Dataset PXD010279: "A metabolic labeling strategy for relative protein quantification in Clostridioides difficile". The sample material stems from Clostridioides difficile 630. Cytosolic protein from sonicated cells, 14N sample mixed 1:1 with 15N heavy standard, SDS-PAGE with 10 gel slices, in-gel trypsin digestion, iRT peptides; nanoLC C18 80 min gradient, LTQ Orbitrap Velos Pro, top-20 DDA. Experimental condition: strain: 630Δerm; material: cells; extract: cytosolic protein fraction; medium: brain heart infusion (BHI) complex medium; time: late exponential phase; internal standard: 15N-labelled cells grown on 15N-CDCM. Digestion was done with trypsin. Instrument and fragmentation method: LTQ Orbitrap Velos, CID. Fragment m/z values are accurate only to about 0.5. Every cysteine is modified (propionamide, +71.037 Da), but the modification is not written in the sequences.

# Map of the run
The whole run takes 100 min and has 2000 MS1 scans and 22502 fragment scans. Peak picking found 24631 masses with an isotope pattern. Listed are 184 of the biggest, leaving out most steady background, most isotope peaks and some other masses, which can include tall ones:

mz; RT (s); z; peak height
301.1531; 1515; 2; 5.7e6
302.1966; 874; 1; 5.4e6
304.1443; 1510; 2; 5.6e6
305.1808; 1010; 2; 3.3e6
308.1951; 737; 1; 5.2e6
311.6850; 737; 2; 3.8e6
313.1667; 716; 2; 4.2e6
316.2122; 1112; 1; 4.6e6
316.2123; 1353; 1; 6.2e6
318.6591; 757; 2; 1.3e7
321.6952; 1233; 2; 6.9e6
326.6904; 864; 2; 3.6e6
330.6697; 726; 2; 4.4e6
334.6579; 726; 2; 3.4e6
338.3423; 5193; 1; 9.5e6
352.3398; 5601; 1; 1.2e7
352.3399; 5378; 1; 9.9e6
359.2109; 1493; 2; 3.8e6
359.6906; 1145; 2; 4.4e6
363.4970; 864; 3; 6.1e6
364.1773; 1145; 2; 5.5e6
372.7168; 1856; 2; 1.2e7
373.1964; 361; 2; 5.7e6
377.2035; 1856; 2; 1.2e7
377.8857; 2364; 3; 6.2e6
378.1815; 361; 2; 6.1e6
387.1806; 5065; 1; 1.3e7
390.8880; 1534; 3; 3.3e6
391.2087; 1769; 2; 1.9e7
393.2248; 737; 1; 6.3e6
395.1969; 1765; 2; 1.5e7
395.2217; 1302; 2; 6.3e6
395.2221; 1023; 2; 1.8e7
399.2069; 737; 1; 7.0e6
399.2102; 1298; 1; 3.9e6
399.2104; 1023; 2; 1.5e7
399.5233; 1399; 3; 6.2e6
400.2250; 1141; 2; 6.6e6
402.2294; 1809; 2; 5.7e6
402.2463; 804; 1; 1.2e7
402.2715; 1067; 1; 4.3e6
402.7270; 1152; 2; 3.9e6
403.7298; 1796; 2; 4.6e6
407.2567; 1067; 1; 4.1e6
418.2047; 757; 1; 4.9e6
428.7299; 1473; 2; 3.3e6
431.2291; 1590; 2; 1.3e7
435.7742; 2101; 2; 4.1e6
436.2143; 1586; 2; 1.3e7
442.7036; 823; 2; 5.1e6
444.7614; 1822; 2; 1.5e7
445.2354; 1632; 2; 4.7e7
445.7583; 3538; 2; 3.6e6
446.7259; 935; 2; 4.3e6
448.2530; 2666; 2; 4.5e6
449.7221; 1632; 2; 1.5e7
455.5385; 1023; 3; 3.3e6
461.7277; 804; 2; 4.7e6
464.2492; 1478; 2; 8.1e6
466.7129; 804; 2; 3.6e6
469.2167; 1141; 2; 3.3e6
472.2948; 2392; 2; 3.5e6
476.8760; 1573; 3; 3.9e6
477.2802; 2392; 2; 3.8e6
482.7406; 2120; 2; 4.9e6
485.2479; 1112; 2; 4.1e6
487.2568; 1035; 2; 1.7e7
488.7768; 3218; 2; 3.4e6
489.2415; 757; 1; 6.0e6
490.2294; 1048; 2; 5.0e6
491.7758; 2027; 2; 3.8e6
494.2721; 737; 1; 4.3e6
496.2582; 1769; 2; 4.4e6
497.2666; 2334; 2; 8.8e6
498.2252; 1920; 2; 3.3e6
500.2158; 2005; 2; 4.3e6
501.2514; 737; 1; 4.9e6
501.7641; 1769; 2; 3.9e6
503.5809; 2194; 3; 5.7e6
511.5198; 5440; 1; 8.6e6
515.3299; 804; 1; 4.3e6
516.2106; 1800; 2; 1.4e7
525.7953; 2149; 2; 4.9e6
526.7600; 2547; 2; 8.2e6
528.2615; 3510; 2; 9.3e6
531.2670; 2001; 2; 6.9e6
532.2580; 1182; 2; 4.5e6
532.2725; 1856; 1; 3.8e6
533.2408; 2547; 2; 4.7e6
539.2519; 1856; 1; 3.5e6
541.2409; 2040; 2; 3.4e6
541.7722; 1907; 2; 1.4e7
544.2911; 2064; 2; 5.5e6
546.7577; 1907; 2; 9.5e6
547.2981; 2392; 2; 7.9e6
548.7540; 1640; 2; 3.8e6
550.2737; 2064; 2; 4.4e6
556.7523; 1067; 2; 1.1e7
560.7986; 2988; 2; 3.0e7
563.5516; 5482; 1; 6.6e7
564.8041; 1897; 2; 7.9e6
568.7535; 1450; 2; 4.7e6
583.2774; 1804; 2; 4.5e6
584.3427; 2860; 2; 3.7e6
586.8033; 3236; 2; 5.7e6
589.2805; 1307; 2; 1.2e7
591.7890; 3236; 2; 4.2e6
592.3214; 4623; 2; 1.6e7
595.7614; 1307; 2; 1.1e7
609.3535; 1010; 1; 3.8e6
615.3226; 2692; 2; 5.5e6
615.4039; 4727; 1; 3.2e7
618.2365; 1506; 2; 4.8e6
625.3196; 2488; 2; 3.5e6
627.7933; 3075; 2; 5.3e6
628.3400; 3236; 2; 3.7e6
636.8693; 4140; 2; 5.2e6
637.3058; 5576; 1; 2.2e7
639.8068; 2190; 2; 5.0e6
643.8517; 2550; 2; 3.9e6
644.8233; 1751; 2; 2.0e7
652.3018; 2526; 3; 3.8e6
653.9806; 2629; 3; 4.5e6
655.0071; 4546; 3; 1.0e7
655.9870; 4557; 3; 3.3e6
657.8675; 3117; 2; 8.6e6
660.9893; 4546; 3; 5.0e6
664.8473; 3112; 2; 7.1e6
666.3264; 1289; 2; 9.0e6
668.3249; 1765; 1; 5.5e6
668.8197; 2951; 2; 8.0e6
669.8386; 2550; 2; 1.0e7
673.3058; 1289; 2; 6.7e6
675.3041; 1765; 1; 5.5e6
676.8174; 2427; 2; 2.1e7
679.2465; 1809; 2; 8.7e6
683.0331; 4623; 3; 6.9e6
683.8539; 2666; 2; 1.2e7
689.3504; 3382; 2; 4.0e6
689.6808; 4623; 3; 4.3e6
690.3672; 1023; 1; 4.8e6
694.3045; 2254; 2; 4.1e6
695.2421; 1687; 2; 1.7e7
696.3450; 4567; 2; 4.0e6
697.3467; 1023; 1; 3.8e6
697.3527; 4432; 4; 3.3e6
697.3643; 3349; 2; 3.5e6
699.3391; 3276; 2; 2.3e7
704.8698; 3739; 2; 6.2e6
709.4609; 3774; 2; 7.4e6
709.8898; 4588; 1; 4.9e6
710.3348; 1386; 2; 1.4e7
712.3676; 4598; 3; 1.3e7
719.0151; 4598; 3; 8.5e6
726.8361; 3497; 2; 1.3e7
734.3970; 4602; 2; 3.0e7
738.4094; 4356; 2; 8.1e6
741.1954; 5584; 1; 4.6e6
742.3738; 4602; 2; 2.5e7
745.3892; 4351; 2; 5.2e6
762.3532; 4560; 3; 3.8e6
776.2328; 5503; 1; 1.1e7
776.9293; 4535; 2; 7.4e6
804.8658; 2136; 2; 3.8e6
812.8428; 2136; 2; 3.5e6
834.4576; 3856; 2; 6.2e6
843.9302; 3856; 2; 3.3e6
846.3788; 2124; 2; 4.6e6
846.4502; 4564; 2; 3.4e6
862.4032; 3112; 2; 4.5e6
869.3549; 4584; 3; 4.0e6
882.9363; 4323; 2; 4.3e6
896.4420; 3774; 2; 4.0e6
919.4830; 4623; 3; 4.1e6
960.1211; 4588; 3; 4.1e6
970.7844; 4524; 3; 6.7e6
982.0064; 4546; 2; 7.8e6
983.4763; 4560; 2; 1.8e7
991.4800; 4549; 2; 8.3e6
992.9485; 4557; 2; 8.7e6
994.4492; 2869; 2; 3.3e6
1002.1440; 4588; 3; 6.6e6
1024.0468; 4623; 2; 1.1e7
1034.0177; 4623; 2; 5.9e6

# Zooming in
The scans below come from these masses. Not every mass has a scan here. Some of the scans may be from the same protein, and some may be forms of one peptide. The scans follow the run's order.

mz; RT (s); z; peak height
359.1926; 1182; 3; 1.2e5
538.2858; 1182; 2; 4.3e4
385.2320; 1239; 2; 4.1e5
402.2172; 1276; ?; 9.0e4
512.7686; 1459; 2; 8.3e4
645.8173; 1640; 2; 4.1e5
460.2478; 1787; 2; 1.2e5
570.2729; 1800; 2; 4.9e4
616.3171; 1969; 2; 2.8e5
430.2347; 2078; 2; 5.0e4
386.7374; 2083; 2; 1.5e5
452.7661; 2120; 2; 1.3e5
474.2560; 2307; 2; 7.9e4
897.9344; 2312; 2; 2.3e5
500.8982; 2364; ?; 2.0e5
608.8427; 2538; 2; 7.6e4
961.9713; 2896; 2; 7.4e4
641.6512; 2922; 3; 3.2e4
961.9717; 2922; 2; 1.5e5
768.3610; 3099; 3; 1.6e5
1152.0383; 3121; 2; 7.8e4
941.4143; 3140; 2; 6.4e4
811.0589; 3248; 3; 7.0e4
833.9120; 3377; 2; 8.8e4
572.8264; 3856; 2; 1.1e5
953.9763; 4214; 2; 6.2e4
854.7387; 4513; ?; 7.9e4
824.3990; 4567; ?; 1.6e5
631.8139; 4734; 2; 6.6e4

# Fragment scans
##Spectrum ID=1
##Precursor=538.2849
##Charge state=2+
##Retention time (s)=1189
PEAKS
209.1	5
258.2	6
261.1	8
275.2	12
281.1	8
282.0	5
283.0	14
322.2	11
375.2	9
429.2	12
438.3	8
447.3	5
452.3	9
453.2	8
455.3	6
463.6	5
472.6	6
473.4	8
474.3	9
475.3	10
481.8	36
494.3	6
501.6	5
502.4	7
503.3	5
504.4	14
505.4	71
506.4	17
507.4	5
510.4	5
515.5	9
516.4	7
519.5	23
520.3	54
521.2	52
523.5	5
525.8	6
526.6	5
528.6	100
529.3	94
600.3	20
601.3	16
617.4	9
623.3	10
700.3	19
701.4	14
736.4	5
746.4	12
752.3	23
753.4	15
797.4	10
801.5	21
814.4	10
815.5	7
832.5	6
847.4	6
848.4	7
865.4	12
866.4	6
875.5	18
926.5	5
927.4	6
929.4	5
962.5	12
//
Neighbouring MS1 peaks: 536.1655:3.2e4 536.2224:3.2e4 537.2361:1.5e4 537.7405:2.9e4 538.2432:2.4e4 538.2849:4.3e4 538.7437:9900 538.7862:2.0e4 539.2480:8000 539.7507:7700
Fragment matches: {"258.2": "y2-NH3", "275.2": "y2", "438.3": "y7^2+", "481.8": "y8^2+", "504.4": "y4", "617.4": "y5", "746.4": "y6", "801.5": "b7", "875.5": "y7", "929.4": "b8", "962.5": "y8"}
Likeliest peptide: ISEELNDKK
Chance of being right: 0.98

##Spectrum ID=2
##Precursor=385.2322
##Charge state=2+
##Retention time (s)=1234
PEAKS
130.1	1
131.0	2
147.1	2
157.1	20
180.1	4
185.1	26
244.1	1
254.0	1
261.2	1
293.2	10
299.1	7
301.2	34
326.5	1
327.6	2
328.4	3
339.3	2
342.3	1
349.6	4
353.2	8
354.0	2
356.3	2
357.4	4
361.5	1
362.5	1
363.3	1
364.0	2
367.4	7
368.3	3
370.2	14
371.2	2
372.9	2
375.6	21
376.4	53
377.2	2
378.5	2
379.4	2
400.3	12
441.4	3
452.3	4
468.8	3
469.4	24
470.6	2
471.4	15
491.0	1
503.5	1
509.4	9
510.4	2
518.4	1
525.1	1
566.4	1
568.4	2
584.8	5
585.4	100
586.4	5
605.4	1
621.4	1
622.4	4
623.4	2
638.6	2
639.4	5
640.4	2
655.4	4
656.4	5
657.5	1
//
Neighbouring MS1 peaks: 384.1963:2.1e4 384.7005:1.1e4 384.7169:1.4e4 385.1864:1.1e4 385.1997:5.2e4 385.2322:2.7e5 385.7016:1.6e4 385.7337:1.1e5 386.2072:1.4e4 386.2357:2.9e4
Fragment matches: {"157.1": "a2", "185.1": "b2", "293.2": "y6^2+", "299.1": "b3", "301.2": "y3", "353.2": "b4-NH3", "354.0": "b4-NH3 isotope", "370.2": "b4", "371.2": "b4 isotope", "376.4": "parent-H2O^2+", "400.3": "y4", "452.3": "b5-NH3", "469.4": "b5", "471.4": "y5", "585.4": "y6", "586.4": "y6 isotope"}
Likeliest peptide: ALNAVPGK
Chance of being right: 0.99

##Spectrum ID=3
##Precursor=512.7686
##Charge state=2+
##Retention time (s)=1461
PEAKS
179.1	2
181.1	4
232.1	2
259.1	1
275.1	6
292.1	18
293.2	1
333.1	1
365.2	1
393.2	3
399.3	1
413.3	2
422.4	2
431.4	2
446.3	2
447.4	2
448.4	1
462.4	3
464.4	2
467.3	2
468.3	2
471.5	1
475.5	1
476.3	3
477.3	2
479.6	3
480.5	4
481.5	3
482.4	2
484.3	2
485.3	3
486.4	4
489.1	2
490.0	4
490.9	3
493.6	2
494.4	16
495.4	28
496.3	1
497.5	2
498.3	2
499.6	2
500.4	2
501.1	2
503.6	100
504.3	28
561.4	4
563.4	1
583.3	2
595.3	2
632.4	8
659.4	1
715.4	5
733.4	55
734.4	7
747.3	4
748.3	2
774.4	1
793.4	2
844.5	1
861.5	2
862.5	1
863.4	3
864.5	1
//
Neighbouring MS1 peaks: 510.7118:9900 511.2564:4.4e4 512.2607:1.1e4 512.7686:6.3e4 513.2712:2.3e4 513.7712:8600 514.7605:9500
Fragment matches: {"275.1": "b2-NH3", "292.1": "b2", "393.2": "b3", "462.4": "y4", "503.6": "parent-H2O^2+", "561.4": "y5", "632.4": "y6", "715.4": "y7-H2O", "733.4": "y7", "734.4": "y7 isotope"}
Likeliest peptide: YQTAVEVSK
Chance of being right: 0.99

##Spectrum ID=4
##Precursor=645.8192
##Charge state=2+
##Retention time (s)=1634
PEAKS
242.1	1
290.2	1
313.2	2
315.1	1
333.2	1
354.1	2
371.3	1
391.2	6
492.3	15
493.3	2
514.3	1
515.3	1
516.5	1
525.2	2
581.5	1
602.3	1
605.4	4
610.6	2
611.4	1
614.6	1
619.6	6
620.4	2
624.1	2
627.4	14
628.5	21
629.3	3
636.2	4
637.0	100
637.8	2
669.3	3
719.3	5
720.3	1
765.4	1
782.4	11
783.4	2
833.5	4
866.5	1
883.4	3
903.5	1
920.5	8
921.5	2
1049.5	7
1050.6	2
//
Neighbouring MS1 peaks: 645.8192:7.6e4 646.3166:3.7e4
Fragment matches: {"290.2": "y2", "391.2": "y3", "492.3": "y4", "493.3": "y4 isotope", "605.4": "y5", "637.0": "parent-H2O^2+", "669.3": "b6-NH3", "719.3": "y6", "720.3": "y6 isotope", "782.4": "b7-NH3", "783.4": "b7-NH3 isotope", "833.5": "y7", "883.4": "b8-NH3", "920.5": "y8", "921.5": "y8 isotope", "1049.5": "y9", "1050.6": "y9 isotope"}
Likeliest peptide: QLESNNLTTDR
Chance of being right: 0.99

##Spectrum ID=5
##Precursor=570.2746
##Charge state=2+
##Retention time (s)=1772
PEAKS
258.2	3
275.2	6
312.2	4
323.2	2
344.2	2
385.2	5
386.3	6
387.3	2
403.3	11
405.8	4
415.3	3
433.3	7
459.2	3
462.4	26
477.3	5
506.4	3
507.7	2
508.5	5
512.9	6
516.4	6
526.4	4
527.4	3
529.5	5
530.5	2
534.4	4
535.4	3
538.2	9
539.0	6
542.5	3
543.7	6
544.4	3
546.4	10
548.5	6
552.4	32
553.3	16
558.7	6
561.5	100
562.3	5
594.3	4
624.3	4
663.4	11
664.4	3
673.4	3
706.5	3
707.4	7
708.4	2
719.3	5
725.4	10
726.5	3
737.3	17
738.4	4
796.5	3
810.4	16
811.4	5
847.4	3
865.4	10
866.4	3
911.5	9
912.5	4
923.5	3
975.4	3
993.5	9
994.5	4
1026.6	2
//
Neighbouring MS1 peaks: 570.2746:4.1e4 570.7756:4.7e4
Fragment matches: {"258.2": "y2-NH3", "275.2": "y2", "312.2": "b3-H2O", "385.2": "y3-H2O", "386.3": "y3-NH3", "403.3": "y3", "459.2": "b4-H2O", "462.4": "y7^2+", "477.3": "b4", "516.4": "y4", "561.5": "parent-H2O^2+", "624.3": "b5", "663.4": "y5", "664.4": "y5 isotope", "719.3": "b6-H2O", "737.3": "b6", "738.4": "b6 isotope", "810.4": "y6", "811.4": "y6 isotope", "847.4": "b7-H2O", "865.4": "b7", "866.4": "b7 isotope", "923.5": "y7", "975.4": "b8-H2O", "993.5": "b8", "994.5": "b8 isotope"}
Likeliest peptide: DTLM[Oxidation]M[Oxidation]IQQK
Chance of being right: 0.99

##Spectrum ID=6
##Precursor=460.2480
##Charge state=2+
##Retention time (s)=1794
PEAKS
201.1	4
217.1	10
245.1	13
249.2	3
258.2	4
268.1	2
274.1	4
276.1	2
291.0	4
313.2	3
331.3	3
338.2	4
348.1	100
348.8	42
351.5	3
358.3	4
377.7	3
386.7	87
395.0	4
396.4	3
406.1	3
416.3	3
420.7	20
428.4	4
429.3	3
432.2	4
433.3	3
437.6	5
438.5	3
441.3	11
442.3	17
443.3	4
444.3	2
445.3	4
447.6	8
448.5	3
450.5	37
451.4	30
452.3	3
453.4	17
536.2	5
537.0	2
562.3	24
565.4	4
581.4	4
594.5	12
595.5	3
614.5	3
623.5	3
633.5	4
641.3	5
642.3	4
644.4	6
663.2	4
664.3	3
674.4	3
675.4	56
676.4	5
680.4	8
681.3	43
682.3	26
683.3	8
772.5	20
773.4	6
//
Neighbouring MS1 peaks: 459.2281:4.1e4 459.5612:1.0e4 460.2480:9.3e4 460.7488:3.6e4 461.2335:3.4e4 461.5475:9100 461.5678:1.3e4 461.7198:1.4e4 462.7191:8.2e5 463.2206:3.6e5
Fragment matches: {"217.1": "a2", "245.1": "b2", "258.2": "y2-H2O", "276.1": "y2", "358.3": "b3", "386.7": "y7^2+", "441.3": "b4-H2O", "562.3": "y5", "644.4": "b6", "675.4": "y6", "676.4": "y6 isotope", "772.5": "y7", "773.4": "b7"}
Likeliest peptide: FPITNAEK
Chance of being right: 0.80
Next best: other (confidence 0.20)

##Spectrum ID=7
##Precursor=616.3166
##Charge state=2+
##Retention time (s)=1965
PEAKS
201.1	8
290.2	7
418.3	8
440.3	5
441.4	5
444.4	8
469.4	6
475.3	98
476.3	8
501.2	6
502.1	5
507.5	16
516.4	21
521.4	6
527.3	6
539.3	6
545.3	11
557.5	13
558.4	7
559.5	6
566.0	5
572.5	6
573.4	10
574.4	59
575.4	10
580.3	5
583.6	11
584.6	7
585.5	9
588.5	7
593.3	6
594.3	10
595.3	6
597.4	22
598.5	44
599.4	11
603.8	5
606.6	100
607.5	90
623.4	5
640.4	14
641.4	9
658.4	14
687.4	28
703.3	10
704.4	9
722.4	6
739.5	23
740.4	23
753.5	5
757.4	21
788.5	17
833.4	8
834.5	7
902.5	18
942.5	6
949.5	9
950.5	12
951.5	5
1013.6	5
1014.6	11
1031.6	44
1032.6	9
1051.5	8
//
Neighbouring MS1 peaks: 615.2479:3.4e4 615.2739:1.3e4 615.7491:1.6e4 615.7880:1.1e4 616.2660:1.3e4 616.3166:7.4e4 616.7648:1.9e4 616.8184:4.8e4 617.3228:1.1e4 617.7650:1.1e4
Fragment matches: {"201.1": "b2", "290.2": "y2", "418.3": "y3", "444.4": "b4", "475.3": "y4", "476.3": "y4 isotope", "516.4": "y9^2+", "527.3": "b5-H2O", "545.3": "b5", "566.0": "y10^2+", "574.4": "y5", "575.4": "y5 isotope", "640.4": "b6-H2O", "658.4": "b6", "687.4": "y6", "739.5": "b7-H2O", "757.4": "b7", "788.5": "y7", "902.5": "y8", "942.5": "b9", "1013.6": "y9-H2O", "1014.6": "y9-NH3", "1031.6": "y9", "1032.6": "y9 isotope"}
Likeliest peptide: TVENTLVGQDR
Chance of being right: 0.99

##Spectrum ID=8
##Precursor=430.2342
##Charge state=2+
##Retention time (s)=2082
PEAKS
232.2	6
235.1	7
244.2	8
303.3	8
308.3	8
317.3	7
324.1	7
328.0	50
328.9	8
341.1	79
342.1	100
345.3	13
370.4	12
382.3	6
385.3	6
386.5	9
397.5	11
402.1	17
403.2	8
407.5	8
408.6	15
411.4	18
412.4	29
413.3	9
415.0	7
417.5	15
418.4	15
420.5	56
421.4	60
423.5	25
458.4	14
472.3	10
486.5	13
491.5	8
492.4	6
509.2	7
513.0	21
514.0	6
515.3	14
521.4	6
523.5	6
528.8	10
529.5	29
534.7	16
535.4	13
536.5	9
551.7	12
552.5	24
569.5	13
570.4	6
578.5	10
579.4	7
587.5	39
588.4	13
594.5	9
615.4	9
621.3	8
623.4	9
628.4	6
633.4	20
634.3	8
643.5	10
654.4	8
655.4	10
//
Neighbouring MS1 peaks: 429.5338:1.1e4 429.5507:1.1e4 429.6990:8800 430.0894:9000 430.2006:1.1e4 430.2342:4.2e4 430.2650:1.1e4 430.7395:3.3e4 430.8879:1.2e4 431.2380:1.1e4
Fragment matches: {"232.2": "y2", "345.3": "y3", "421.4": "parent-H2O^2+", "458.4": "y4", "515.3": "b5", "529.5": "y5", "628.4": "b6", "643.5": "y6"}
Likeliest peptide: DTNAILGR
Chance of being right: 0.98

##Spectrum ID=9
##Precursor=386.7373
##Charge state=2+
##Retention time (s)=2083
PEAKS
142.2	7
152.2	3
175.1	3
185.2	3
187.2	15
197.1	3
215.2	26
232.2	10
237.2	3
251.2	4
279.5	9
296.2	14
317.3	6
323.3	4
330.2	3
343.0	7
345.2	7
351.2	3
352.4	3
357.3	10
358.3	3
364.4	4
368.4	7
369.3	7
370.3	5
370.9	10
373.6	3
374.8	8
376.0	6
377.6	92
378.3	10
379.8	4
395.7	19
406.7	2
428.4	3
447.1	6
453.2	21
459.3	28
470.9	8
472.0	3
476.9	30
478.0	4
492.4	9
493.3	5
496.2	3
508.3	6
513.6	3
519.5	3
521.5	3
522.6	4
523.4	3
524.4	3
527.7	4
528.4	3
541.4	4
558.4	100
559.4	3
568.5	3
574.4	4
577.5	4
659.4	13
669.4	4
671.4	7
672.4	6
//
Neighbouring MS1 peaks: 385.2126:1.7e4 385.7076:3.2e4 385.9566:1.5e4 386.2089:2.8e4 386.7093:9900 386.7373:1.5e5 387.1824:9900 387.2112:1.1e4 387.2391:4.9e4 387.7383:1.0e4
Fragment matches: {"175.1": "y1", "187.2": "a2", "197.1": "b2-H2O", "215.2": "b2", "232.2": "y2", "296.2": "b3-H2O", "345.2": "y3", "377.6": "parent-H2O^2+", "428.4": "b4", "459.3": "y4", "524.4": "b5-NH3", "558.4": "y5", "559.4": "y5 isotope", "659.4": "y6"}
Likeliest peptide: LTVNIGR
Chance of being right: 0.99

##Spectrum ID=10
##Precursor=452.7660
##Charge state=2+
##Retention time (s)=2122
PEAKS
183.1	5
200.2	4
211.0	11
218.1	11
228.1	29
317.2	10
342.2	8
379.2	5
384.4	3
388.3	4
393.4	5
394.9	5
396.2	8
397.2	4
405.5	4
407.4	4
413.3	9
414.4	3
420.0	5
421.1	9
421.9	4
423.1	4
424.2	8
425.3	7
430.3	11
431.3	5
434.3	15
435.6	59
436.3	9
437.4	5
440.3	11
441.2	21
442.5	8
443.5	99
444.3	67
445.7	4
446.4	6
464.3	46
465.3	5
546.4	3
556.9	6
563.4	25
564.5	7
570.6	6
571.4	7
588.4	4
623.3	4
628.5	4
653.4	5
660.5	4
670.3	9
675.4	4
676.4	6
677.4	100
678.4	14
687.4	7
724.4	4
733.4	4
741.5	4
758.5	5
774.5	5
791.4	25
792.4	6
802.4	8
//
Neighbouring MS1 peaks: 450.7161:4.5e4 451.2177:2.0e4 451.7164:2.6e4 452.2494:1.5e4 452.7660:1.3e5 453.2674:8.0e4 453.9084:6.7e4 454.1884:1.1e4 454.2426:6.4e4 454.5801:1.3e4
Fragment matches: {"211.0": "b2-NH3", "218.1": "y2", "228.1": "b2", "317.2": "y3", "342.2": "b3", "413.3": "a4", "424.2": "b4-NH3", "441.2": "b4", "443.5": "parent-H2O^2+", "464.3": "y4", "465.3": "y4 isotope", "546.4": "y5-NH3", "563.4": "y5", "564.5": "y5 isotope", "588.4": "b5", "660.5": "y6-NH3", "670.3": "b6-NH3", "677.4": "y6", "678.4": "y6 isotope", "687.4": "b6", "758.5": "b7", "774.5": "y7-NH3", "791.4": "y7", "792.4": "y7 isotope"}
Likeliest peptide: LNNVFVAK
Chance of being right: 0.95

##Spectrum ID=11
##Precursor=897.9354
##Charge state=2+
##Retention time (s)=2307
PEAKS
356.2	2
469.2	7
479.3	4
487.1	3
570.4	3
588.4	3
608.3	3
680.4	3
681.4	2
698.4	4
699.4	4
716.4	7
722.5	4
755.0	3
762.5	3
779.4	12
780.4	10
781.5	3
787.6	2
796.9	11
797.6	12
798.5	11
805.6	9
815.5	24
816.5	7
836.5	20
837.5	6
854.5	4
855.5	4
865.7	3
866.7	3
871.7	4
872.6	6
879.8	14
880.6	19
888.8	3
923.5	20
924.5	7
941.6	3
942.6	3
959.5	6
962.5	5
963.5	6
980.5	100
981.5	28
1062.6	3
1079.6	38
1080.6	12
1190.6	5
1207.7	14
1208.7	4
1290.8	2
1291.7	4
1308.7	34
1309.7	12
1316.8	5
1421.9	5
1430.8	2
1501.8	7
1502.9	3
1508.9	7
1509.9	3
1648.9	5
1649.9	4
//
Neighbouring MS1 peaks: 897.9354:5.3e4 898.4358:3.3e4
Fragment matches: {"356.2": "b4-H2O", "479.3": "y4", "570.4": "b6-H2O", "588.4": "b6", "608.3": "y5", "698.4": "b7-H2O", "716.4": "b7", "722.5": "y6", "755.0": "y15^2+", "762.5": "y7-NH3", "779.4": "y7", "787.6": "a8", "797.6": "b8-H2O", "805.6": "y16^2+", "815.5": "b8", "816.5": "b8 isotope", "836.5": "y8", "837.5": "y8 isotope", "854.5": "b9-H2O", "872.6": "b9", "923.5": "y9", "924.5": "y9 isotope", "941.6": "b10-H2O", "959.5": "b10", "962.5": "y10-H2O", "963.5": "y10-NH3", "980.5": "y10", "981.5": "y10 isotope", "1062.6": "y11-NH3", "1079.6": "y11", "1080.6": "y11 isotope", "1190.6": "y12-NH3", "1207.7": "y12", "1208.7": "y12 isotope", "1290.8": "y13-H2O", "1291.7": "y13-NH3", "1308.7": "y13", "1309.7": "y13 isotope", "1316.8": "b14", "1421.9": "y14", "1430.8": "b15", "1501.8": "b16", "1502.9": "b16 isotope", "1508.9": "y15", "1509.9": "y15 isotope", "1648.9": "b17", "1649.9": "b17 isotope"}
Likeliest peptide: NATSITQVGSGGNENAFK
Chance of being right: 0.99

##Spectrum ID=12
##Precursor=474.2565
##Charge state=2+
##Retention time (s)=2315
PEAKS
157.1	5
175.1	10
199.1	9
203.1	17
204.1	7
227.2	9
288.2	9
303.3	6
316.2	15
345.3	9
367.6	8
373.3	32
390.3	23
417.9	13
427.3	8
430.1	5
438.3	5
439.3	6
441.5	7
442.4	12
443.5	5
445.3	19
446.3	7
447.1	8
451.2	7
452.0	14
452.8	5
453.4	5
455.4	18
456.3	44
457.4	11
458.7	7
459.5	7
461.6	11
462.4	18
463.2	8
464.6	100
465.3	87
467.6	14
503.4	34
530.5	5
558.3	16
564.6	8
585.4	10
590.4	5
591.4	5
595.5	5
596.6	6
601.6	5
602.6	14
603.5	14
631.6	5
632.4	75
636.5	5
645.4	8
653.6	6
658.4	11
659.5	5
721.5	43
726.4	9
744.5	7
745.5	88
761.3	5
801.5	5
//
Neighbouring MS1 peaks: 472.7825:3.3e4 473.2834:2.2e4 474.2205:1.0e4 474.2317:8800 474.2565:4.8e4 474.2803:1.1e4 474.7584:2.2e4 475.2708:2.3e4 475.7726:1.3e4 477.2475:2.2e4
Fragment matches: {"175.1": "a2", "203.1": "b2", "288.2": "a3", "303.3": "y3", "316.2": "b3", "373.3": "y7^2+", "390.3": "y4", "427.3": "b4-H2O", "445.3": "b4", "446.3": "b4 isotope", "503.4": "y5", "558.3": "b5", "632.4": "y6", "645.4": "b6", "726.4": "b7-H2O", "744.5": "b7", "745.5": "y7", "801.5": "b8"}
Likeliest peptide: SDIELSVGK
Chance of being right: 0.99

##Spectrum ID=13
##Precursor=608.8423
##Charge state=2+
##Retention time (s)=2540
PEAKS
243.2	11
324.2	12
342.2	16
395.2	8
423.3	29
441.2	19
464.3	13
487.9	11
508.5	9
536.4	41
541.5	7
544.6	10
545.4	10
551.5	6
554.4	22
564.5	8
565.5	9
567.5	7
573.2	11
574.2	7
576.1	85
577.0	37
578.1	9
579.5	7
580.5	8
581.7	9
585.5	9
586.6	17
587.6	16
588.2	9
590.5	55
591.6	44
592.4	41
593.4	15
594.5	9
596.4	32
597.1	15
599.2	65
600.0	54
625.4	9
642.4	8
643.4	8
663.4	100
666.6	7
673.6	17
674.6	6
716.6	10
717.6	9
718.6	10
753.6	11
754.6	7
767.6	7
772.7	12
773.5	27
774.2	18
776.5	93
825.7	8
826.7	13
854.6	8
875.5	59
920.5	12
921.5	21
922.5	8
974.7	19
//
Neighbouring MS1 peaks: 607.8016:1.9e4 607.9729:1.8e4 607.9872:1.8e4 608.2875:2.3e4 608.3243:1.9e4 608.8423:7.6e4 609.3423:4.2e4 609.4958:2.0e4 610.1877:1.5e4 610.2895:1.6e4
Fragment matches: {"243.2": "b2", "324.2": "b3-H2O", "342.2": "b3", "423.3": "b4-H2O", "441.2": "b4", "464.3": "y4", "487.9": "y9^2+", "536.4": "b5-H2O", "544.6": "y10^2+", "554.4": "b5", "625.4": "b6", "663.4": "y6", "753.6": "b7", "754.6": "b7 isotope", "776.5": "y7", "875.5": "y8", "974.7": "y9"}
Likeliest peptide: ELVVIAQDTTK
Chance of being right: 0.99

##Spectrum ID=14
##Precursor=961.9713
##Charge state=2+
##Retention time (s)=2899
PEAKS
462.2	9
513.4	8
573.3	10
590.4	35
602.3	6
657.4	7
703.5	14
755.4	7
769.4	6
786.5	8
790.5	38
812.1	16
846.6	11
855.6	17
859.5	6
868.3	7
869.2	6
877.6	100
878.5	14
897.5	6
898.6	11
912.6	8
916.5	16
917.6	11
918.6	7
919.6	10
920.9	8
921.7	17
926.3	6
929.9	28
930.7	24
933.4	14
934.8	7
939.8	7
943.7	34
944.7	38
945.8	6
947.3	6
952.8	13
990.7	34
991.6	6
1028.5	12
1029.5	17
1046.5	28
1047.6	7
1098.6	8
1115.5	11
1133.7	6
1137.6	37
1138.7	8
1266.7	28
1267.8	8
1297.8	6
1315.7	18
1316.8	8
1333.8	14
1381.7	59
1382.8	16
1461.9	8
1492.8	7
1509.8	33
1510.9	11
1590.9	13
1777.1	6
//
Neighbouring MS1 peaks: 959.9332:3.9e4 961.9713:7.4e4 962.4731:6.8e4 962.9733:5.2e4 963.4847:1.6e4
Fragment matches: {"462.2": "y4", "573.3": "y5-NH3", "590.4": "y5", "657.4": "b6", "703.5": "y6", "755.4": "y13^2+", "769.4": "b7-NH3", "786.5": "b7", "790.5": "y7", "812.1": "y14^2+", "846.6": "y15-H2O^2+", "855.6": "y15^2+", "859.5": "y8-H2O", "877.6": "y8", "878.5": "y8 isotope", "912.6": "y16^2+", "916.5": "b8-NH3", "917.6": "b8-NH3 isotope", "933.4": "b8", "952.8": "parent-H2O^2+", "990.7": "y9", "991.6": "y9 isotope", "1028.5": "b9-H2O", "1029.5": "b9-NH3", "1046.5": "b9", "1047.6": "b9 isotope", "1115.5": "b10-H2O", "1133.7": "b10", "1137.6": "y10", "1138.7": "y10 isotope", "1266.7": "y11", "1267.8": "y11 isotope", "1315.7": "b12-H2O", "1333.8": "b12", "1381.7": "y12", "1382.8": "y12 isotope", "1461.9": "b13", "1492.8": "y13-NH3", "1509.8": "y13", "1510.9": "y13 isotope", "1590.9": "b14", "1777.1": "b16"}
Likeliest peptide: VNSLQDEM[Oxidation]ISSIQESVK
Chance of being right: 0.99

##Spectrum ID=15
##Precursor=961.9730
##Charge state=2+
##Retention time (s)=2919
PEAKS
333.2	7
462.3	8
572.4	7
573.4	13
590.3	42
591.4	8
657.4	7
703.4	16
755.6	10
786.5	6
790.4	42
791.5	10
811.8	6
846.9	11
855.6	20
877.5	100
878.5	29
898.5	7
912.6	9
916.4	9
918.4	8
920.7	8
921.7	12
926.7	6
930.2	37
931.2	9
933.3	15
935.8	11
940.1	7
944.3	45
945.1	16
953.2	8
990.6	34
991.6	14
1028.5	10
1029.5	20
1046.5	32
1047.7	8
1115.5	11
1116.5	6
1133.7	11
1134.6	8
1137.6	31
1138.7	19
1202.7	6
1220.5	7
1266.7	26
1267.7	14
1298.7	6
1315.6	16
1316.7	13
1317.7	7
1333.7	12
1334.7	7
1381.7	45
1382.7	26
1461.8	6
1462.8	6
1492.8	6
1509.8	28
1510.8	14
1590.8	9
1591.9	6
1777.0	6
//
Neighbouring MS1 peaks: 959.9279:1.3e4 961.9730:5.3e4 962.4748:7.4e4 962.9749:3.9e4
Same precursor as scan 14 and at about the same time. Recurring here: scan 14's y10, y11, y12, y13, y13^2+, y14^2+, y15^2+ and y16^2+.
Fragment matches: {"333.2": "y3", "462.3": "y4", "572.4": "y5-H2O", "573.4": "y5-NH3", "590.3": "y5", "591.4": "y5 isotope", "657.4": "b6", "703.4": "y6", "755.6": "y13^2+", "786.5": "b7", "790.4": "y7", "791.5": "y7 isotope", "811.8": "y14^2+", "855.6": "y15^2+", "877.5": "y8", "878.5": "y8 isotope", "912.6": "y16^2+", "916.4": "b8-NH3", "933.3": "b8", "953.2": "parent-H2O^2+", "990.6": "y9", "991.6": "y9 isotope", "1028.5": "b9-H2O", "1029.5": "b9-NH3", "1046.5": "b9", "1047.7": "b9 isotope", "1115.5": "b10-H2O", "1133.7": "b10", "1134.6": "b10 isotope", "1137.6": "y10", "1138.7": "y10 isotope", "1202.7": "b11-H2O", "1220.5": "b11", "1266.7": "y11", "1267.7": "y11 isotope", "1315.6": "b12-H2O", "1333.7": "b12", "1334.7": "b12 isotope", "1381.7": "y12", "1382.7": "y12 isotope", "1461.8": "b13", "1462.8": "b13 isotope", "1492.8": "y13-NH3", "1509.8": "y13", "1510.8": "y13 isotope", "1590.8": "b14", "1591.9": "b14 isotope", "1777.0": "b16"}
Likeliest peptide: VNSLQDEM[Oxidation]ISSIQESVK
Chance of being right: 0.99

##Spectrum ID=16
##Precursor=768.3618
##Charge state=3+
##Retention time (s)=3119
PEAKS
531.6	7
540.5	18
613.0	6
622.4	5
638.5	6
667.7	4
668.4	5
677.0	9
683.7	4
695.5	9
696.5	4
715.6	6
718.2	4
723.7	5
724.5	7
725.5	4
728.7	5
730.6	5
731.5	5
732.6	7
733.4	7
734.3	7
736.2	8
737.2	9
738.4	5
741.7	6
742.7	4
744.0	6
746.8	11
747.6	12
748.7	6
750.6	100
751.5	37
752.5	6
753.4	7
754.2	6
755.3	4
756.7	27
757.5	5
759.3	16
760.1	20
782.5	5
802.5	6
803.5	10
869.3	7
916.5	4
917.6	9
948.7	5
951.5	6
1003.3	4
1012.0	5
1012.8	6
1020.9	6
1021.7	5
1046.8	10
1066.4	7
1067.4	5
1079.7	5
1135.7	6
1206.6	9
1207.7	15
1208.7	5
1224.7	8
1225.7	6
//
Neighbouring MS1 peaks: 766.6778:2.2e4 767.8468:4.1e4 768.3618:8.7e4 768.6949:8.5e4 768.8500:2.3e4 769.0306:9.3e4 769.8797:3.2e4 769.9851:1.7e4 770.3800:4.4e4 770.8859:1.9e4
Fragment matches: {"540.5": "y11^2+", "638.5": "y6", "677.0": "y14^2+", "695.5": "y7", "696.5": "y7 isotope", "782.5": "y8", "951.5": "b8", "1079.7": "y11", "1206.6": "b11-H2O", "1224.7": "b11", "1225.7": "b11 isotope"}
Likeliest peptide: VYEEETSLDGTPLSSGGATYAR
Chance of being right: 0.90

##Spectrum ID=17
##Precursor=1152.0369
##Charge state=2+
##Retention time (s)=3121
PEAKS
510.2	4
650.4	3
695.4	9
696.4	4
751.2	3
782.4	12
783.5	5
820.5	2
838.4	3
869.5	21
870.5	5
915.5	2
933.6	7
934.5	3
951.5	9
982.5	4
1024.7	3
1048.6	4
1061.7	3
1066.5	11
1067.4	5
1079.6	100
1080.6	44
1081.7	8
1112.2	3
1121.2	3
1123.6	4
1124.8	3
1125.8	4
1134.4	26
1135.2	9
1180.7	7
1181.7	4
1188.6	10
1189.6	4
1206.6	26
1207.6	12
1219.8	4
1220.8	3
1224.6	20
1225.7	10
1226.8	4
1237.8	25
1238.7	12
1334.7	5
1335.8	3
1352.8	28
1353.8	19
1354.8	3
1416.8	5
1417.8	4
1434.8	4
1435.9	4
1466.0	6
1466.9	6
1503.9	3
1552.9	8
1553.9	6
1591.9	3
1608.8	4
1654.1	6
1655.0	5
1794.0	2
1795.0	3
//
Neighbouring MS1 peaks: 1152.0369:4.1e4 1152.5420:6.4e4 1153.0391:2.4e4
The same neutral mass as scan 16, in a different charge state and at about the same time. The peaks in common include scan 16's b8, b11, y7, y8 and y11.
Fragment matches: {"510.2": "y4", "650.4": "b5", "695.4": "y7", "696.4": "y7 isotope", "782.4": "y8", "783.5": "y8 isotope", "820.5": "b7-H2O", "838.4": "b7", "869.5": "y9", "870.5": "y9 isotope", "933.6": "b8-H2O", "951.5": "b8", "982.5": "y10", "1048.6": "b9-H2O", "1061.7": "y11-H2O", "1066.5": "b9", "1067.4": "b9 isotope", "1079.6": "y11", "1080.6": "y11 isotope", "1123.6": "b10", "1180.7": "y12", "1181.7": "y12 isotope", "1206.6": "b11-H2O", "1207.6": "b11-H2O isotope", "1219.8": "y13-H2O", "1224.6": "b11", "1225.7": "b11 isotope", "1237.8": "y13", "1238.7": "y13 isotope", "1334.7": "y14-H2O", "1352.8": "y14", "1353.8": "y14 isotope", "1416.8": "b13-H2O", "1417.8": "b13-H2O isotope", "1434.8": "b13", "1435.9": "b13 isotope", "1503.9": "b14-H2O", "1552.9": "y16", "1553.9": "y16 isotope", "1608.8": "b15", "1794.0": "b18", "1795.0": "b18 isotope"}
Likeliest peptide: VYEEETSLDGTPLSSGGATYAR
Chance of being right: 0.99

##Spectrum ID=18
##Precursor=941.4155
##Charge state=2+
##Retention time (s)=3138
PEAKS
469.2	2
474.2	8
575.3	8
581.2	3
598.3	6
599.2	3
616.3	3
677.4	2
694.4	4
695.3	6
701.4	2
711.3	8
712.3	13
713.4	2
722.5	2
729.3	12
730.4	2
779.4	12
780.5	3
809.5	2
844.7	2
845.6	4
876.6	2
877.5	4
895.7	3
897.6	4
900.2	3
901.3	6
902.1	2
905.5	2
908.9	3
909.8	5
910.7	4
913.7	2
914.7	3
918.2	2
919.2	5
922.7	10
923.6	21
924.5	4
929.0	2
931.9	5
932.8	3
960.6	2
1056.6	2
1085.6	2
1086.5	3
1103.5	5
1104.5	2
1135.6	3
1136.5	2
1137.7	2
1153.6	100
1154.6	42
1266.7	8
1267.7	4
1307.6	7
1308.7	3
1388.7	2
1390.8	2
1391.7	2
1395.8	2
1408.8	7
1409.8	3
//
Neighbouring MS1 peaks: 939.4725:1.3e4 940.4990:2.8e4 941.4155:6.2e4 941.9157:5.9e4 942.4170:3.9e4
Fragment matches: {"469.2": "b4-H2O", "474.2": "y4", "575.3": "y5", "598.3": "b5-H2O", "616.3": "b5", "701.4": "a6", "711.3": "b6-H2O", "712.3": "b6-NH3", "713.4": "b6-NH3 isotope", "729.3": "b6", "730.4": "b6 isotope", "779.4": "y7", "780.5": "y7 isotope", "809.5": "b7-NH3", "1056.6": "y9", "1085.6": "b9-H2O", "1086.5": "b9-NH3", "1103.5": "b9", "1104.5": "b9 isotope", "1135.6": "y10-H2O", "1153.6": "y10", "1154.6": "y10 isotope", "1266.7": "y11", "1267.7": "y11 isotope", "1307.6": "b11", "1308.7": "b11 isotope", "1391.7": "b12-NH3", "1395.8": "y12", "1408.8": "b12", "1409.8": "b12 isotope"}
Likeliest peptide: ENNEEIPNYGFTPDSR
Chance of being right: 0.99

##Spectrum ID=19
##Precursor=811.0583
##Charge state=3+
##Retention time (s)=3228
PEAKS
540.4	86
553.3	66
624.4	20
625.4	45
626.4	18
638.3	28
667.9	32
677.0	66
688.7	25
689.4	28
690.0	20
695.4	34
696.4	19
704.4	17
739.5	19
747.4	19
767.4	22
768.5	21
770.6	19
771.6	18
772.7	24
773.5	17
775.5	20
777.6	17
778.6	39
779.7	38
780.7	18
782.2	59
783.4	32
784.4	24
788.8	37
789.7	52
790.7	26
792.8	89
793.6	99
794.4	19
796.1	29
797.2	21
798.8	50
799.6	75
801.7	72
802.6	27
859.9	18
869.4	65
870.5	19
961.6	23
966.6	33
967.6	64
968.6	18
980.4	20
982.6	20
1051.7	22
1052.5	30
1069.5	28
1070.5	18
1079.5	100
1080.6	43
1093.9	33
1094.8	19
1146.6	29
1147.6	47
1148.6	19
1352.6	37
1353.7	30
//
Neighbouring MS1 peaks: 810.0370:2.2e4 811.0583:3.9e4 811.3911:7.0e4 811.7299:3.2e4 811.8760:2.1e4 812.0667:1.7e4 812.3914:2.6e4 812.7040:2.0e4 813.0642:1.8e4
Relative to scan 17, this peptide measures about 128.09 Da heavier. Recurring here: that scan's y7, y9 and y10. Moved by the same mass: that scan's b7 to 966.6 (b8 here), y4 to 638.3 (y6 here).
Fragment matches: {"540.4": "y11^2+ or b9^2+", "638.3": "y6", "677.0": "y14^2+ or b12^2+", "695.4": "y7", "696.4": "y7 isotope", "782.2": "b14^2+ or y8", "859.9": "b16-H2O^2+", "869.4": "y9", "870.5": "y9 isotope", "961.6": "b19^2+", "966.6": "b8", "982.6": "y10", "1079.5": "y11 or b9", "1093.9": "b21^2+", "1352.6": "y14 or b12"}
Likeliest peptide: KVYEEETSLDGTPLSSGGATYAR
Chance of being right: 0.99

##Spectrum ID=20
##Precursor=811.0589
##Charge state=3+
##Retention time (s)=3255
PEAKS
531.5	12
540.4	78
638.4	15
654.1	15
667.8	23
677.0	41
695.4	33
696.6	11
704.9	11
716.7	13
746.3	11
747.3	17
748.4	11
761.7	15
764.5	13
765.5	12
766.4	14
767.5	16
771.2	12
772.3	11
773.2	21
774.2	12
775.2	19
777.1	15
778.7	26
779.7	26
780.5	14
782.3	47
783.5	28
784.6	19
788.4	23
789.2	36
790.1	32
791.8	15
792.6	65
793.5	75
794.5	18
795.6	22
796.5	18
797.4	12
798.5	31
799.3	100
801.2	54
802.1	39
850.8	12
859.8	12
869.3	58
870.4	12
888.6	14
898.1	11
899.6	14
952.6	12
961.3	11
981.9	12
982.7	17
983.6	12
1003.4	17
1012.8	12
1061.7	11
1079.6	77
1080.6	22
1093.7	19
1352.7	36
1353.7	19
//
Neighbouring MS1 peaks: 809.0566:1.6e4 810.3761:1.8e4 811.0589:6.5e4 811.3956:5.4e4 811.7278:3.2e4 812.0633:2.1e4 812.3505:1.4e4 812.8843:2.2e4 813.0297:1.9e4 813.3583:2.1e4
The same precursor as scan 19 and at about the same time. The peaks in common include that scan's y6, y7 and y10.
Fragment matches: {"540.4": "y11^2+ or b9^2+", "638.4": "y6", "677.0": "y14^2+ or b12^2+", "695.4": "y7", "696.6": "y7 isotope", "764.5": "y8-H2O", "773.2": "b14-H2O^2+", "777.1": "y16^2+", "782.3": "b14^2+ or y8", "869.3": "b16^2+", "888.6": "b17-H2O^2+", "952.6": "b19-H2O^2+", "982.7": "y10", "983.6": "y10 isotope", "1061.7": "y11-H2O or b9-H2O", "1079.6": "y11 or b9", "1093.7": "b21^2+ or y21-H2O^2+", "1352.7": "y14 or b12"}
Likeliest peptide: KVYEEETSLDGTPLSSGGATYAR
Chance of being right: 0.99

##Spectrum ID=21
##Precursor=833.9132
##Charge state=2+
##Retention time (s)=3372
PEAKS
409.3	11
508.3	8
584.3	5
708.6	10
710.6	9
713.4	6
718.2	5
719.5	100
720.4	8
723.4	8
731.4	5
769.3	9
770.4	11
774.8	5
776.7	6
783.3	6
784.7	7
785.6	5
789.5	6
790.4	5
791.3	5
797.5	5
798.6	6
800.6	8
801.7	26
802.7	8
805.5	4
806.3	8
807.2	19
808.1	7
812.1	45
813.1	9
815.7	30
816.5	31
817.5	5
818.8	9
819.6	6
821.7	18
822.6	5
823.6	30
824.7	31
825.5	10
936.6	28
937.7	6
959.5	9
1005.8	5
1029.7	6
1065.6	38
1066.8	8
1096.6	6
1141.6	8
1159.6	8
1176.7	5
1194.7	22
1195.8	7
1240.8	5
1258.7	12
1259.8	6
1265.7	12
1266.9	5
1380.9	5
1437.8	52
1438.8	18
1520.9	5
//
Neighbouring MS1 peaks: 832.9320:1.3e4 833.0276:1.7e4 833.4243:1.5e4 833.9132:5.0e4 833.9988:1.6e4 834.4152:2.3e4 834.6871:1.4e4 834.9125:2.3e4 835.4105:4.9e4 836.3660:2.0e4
Fragment matches: {"409.3": "y3", "508.3": "y4", "584.3": "b6-H2O", "708.6": "y6", "710.6": "y13-H2O^2+", "713.4": "b7-H2O", "719.5": "y13^2+", "731.4": "b7", "805.5": "y7-H2O", "823.6": "y7", "824.7": "parent-H2O^2+", "936.6": "y8", "937.7": "y8 isotope", "959.5": "b9", "1065.6": "y9", "1066.8": "y9 isotope", "1141.6": "b11-H2O", "1159.6": "b11", "1176.7": "y10-H2O", "1194.7": "y10", "1195.8": "y10 isotope", "1240.8": "b12-H2O", "1258.7": "b12", "1259.8": "b12 isotope", "1265.7": "y11", "1266.9": "y11 isotope", "1380.9": "y12", "1437.8": "y13", "1438.8": "y13 isotope", "1520.9": "b14"}
Likeliest peptide: TQGDAEEIDSIVYVK
Chance of being right: 0.99

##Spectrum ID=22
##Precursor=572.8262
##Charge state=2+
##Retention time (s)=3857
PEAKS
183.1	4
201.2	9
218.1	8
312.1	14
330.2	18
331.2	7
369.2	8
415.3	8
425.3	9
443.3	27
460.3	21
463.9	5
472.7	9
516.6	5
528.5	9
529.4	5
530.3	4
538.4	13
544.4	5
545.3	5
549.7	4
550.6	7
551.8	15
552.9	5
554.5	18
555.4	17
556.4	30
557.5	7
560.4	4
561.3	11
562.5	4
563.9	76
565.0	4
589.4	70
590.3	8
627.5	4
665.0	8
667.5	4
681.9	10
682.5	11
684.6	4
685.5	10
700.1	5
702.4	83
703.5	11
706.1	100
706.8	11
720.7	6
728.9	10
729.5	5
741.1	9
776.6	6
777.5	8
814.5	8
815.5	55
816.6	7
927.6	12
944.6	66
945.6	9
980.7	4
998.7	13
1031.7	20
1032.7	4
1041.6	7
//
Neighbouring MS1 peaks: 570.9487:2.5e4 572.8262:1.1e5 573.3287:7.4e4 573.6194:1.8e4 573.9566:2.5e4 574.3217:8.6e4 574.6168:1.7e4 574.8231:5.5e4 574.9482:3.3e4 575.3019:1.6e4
Fragment matches: {"183.1": "b2-H2O", "201.2": "b2", "218.1": "y2", "312.1": "b3-H2O", "330.2": "b3", "415.3": "a4", "425.3": "b4-H2O", "443.3": "b4", "460.3": "y4", "538.4": "b5-H2O", "556.4": "b5", "557.5": "b5 isotope", "563.9": "parent-H2O^2+", "589.4": "y5", "590.3": "y5 isotope", "667.5": "b6-H2O", "685.5": "b6", "702.4": "y6", "703.5": "y6 isotope", "814.5": "b7", "815.5": "y7", "816.6": "y7 isotope", "927.6": "b8", "944.6": "y8", "945.6": "y8 isotope", "980.7": "b9-H2O", "998.7": "b9", "1031.7": "y9", "1032.7": "y9 isotope"}
Likeliest peptide: LSELLEELAK
Chance of being right: 0.99

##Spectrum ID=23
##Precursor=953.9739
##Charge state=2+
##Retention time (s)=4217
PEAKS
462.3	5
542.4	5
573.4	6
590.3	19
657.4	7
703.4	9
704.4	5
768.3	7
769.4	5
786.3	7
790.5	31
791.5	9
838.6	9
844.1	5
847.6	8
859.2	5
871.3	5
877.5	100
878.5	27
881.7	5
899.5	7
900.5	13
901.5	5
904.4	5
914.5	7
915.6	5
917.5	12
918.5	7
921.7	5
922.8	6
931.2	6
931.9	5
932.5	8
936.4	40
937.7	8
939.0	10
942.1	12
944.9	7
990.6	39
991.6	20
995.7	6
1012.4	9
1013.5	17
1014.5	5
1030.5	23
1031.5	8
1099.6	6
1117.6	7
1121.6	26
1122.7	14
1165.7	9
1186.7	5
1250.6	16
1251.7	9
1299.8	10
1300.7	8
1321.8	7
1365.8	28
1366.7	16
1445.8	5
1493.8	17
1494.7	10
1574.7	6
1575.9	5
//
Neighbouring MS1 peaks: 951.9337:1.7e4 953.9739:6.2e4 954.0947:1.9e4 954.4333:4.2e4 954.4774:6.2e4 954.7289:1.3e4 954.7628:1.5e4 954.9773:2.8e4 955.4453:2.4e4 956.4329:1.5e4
Compared with scan 14, the neutral mass is about 15.99 Da lighter. Recurring here: scan 14's b6, b7, y4, y5, y6, y7, y8 and y9. Moved by the same mass: scan 14's b8 to 917.5, b9 to 1030.5, b10 to 1117.6, b13 to 1445.8, b14 to 1574.7.
Fragment matches: {"462.3": "y4", "542.4": "b5", "573.4": "y5-NH3", "590.3": "y5", "657.4": "b6", "703.4": "y6", "704.4": "y6 isotope", "768.3": "b7-H2O", "786.3": "b7", "790.5": "y7", "791.5": "y7 isotope", "838.6": "y15-H2O^2+", "847.6": "y15^2+", "877.5": "y8", "878.5": "y8 isotope", "899.5": "b8-H2O", "900.5": "b8-NH3", "901.5": "b8-NH3 isotope", "904.4": "y16^2+", "917.5": "b8", "918.5": "b8 isotope", "990.6": "y9", "991.6": "y9 isotope", "1013.5": "b9-NH3", "1014.5": "b9-NH3 isotope", "1030.5": "b9", "1031.5": "b9 isotope", "1099.6": "b10-H2O", "1117.6": "b10", "1121.6": "y10", "1122.7": "y10 isotope", "1186.7": "b11-H2O", "1250.6": "y11", "1251.7": "y11 isotope", "1299.8": "b12-H2O", "1365.8": "y12", "1366.7": "y12 isotope", "1445.8": "b13", "1493.8": "y13", "1494.7": "y13 isotope", "1574.7": "b14", "1575.9": "b14 isotope"}
Likeliest peptide: VNSLQDEMISSIQESVK
Chance of being right: 0.99

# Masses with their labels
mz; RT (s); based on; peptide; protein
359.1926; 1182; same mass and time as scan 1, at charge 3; ISEELNDKK; rimO
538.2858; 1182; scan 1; ISEELNDKK; rimO
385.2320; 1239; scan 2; ALNAVPGK; Peptidase, M20A family (Q187T4)
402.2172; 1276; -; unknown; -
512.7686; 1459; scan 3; YQTAVEVSK; cwp14
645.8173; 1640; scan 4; QLESNNLTTDR; cwp14
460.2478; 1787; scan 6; FPITNAEK (uncertain); Peptidase, M20A family (Q187T4), if the peptide is right
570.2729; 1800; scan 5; DTLM[Oxidation]M[Oxidation]IQQK; rimO
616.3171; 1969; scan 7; TVENTLVGQDR; cwp14
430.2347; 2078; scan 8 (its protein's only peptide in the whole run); DTNAILGR; rumA (rests on one peptide)
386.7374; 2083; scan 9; LTVNIGR; Peptidase, M20A family (Q187T4)
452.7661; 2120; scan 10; LNNVFVAK; cwp14
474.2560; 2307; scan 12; SDIELSVGK; Peptidase, M20A family (Q187T4)
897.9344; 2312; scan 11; NATSITQVGSGGNENAFK; cwp14
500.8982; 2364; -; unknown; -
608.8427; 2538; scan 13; ELVVIAQDTTK; rimO
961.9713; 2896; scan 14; VNSLQDEM[Oxidation]ISSIQESVK; Peptidase, M20A family (Q187T4)
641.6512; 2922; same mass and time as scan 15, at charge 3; VNSLQDEM[Oxidation]ISSIQESVK; Peptidase, M20A family (Q187T4)
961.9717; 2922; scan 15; VNSLQDEM[Oxidation]ISSIQESVK; Peptidase, M20A family (Q187T4)
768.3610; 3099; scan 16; VYEEETSLDGTPLSSGGATYAR; Peptidase, M20A family (Q187T4)
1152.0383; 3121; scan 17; VYEEETSLDGTPLSSGGATYAR; Peptidase, M20A family (Q187T4)
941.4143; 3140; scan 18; ENNEEIPNYGFTPDSR; Peptidase, M20A family (Q187T4)
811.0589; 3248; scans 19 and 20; KVYEEETSLDGTPLSSGGATYAR; Peptidase, M20A family (Q187T4)
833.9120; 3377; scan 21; TQGDAEEIDSIVYVK; rimO
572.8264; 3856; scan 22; LSELLEELAK; rimO
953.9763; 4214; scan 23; VNSLQDEMISSIQESVK; Peptidase, M20A family (Q187T4)
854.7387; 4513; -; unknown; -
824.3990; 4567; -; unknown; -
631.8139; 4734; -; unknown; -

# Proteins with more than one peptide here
- Scans 1, 5, 13, 21 and 22: 5 peptides of Ribosomal protein uS12 methylthiotransferase RimO (rimO, Q18BJ2). These scans cover residues 193-203, 214-223, 359-376 and 398-412 of its 444 residues.
- Scans 2, 9, 12, 14, 15, 16, 17, 18, 19, 20 and 23: 7 peptides of Peptidase, M20A family (CD630_19720, Q187T4). These scans cover residues 9-25, 164-179, 200-216, 309-315 and 378-400 of its 448 residues. Scan 6 may belong here too.
- Scans 3, 4, 7, 10 and 11: 5 peptides of Cell wall-binding protein cwp14 (cwp14, Q183H0). These scans cover residues 32-51, 125-135, 256-263 and 308-325 of its 475 residues.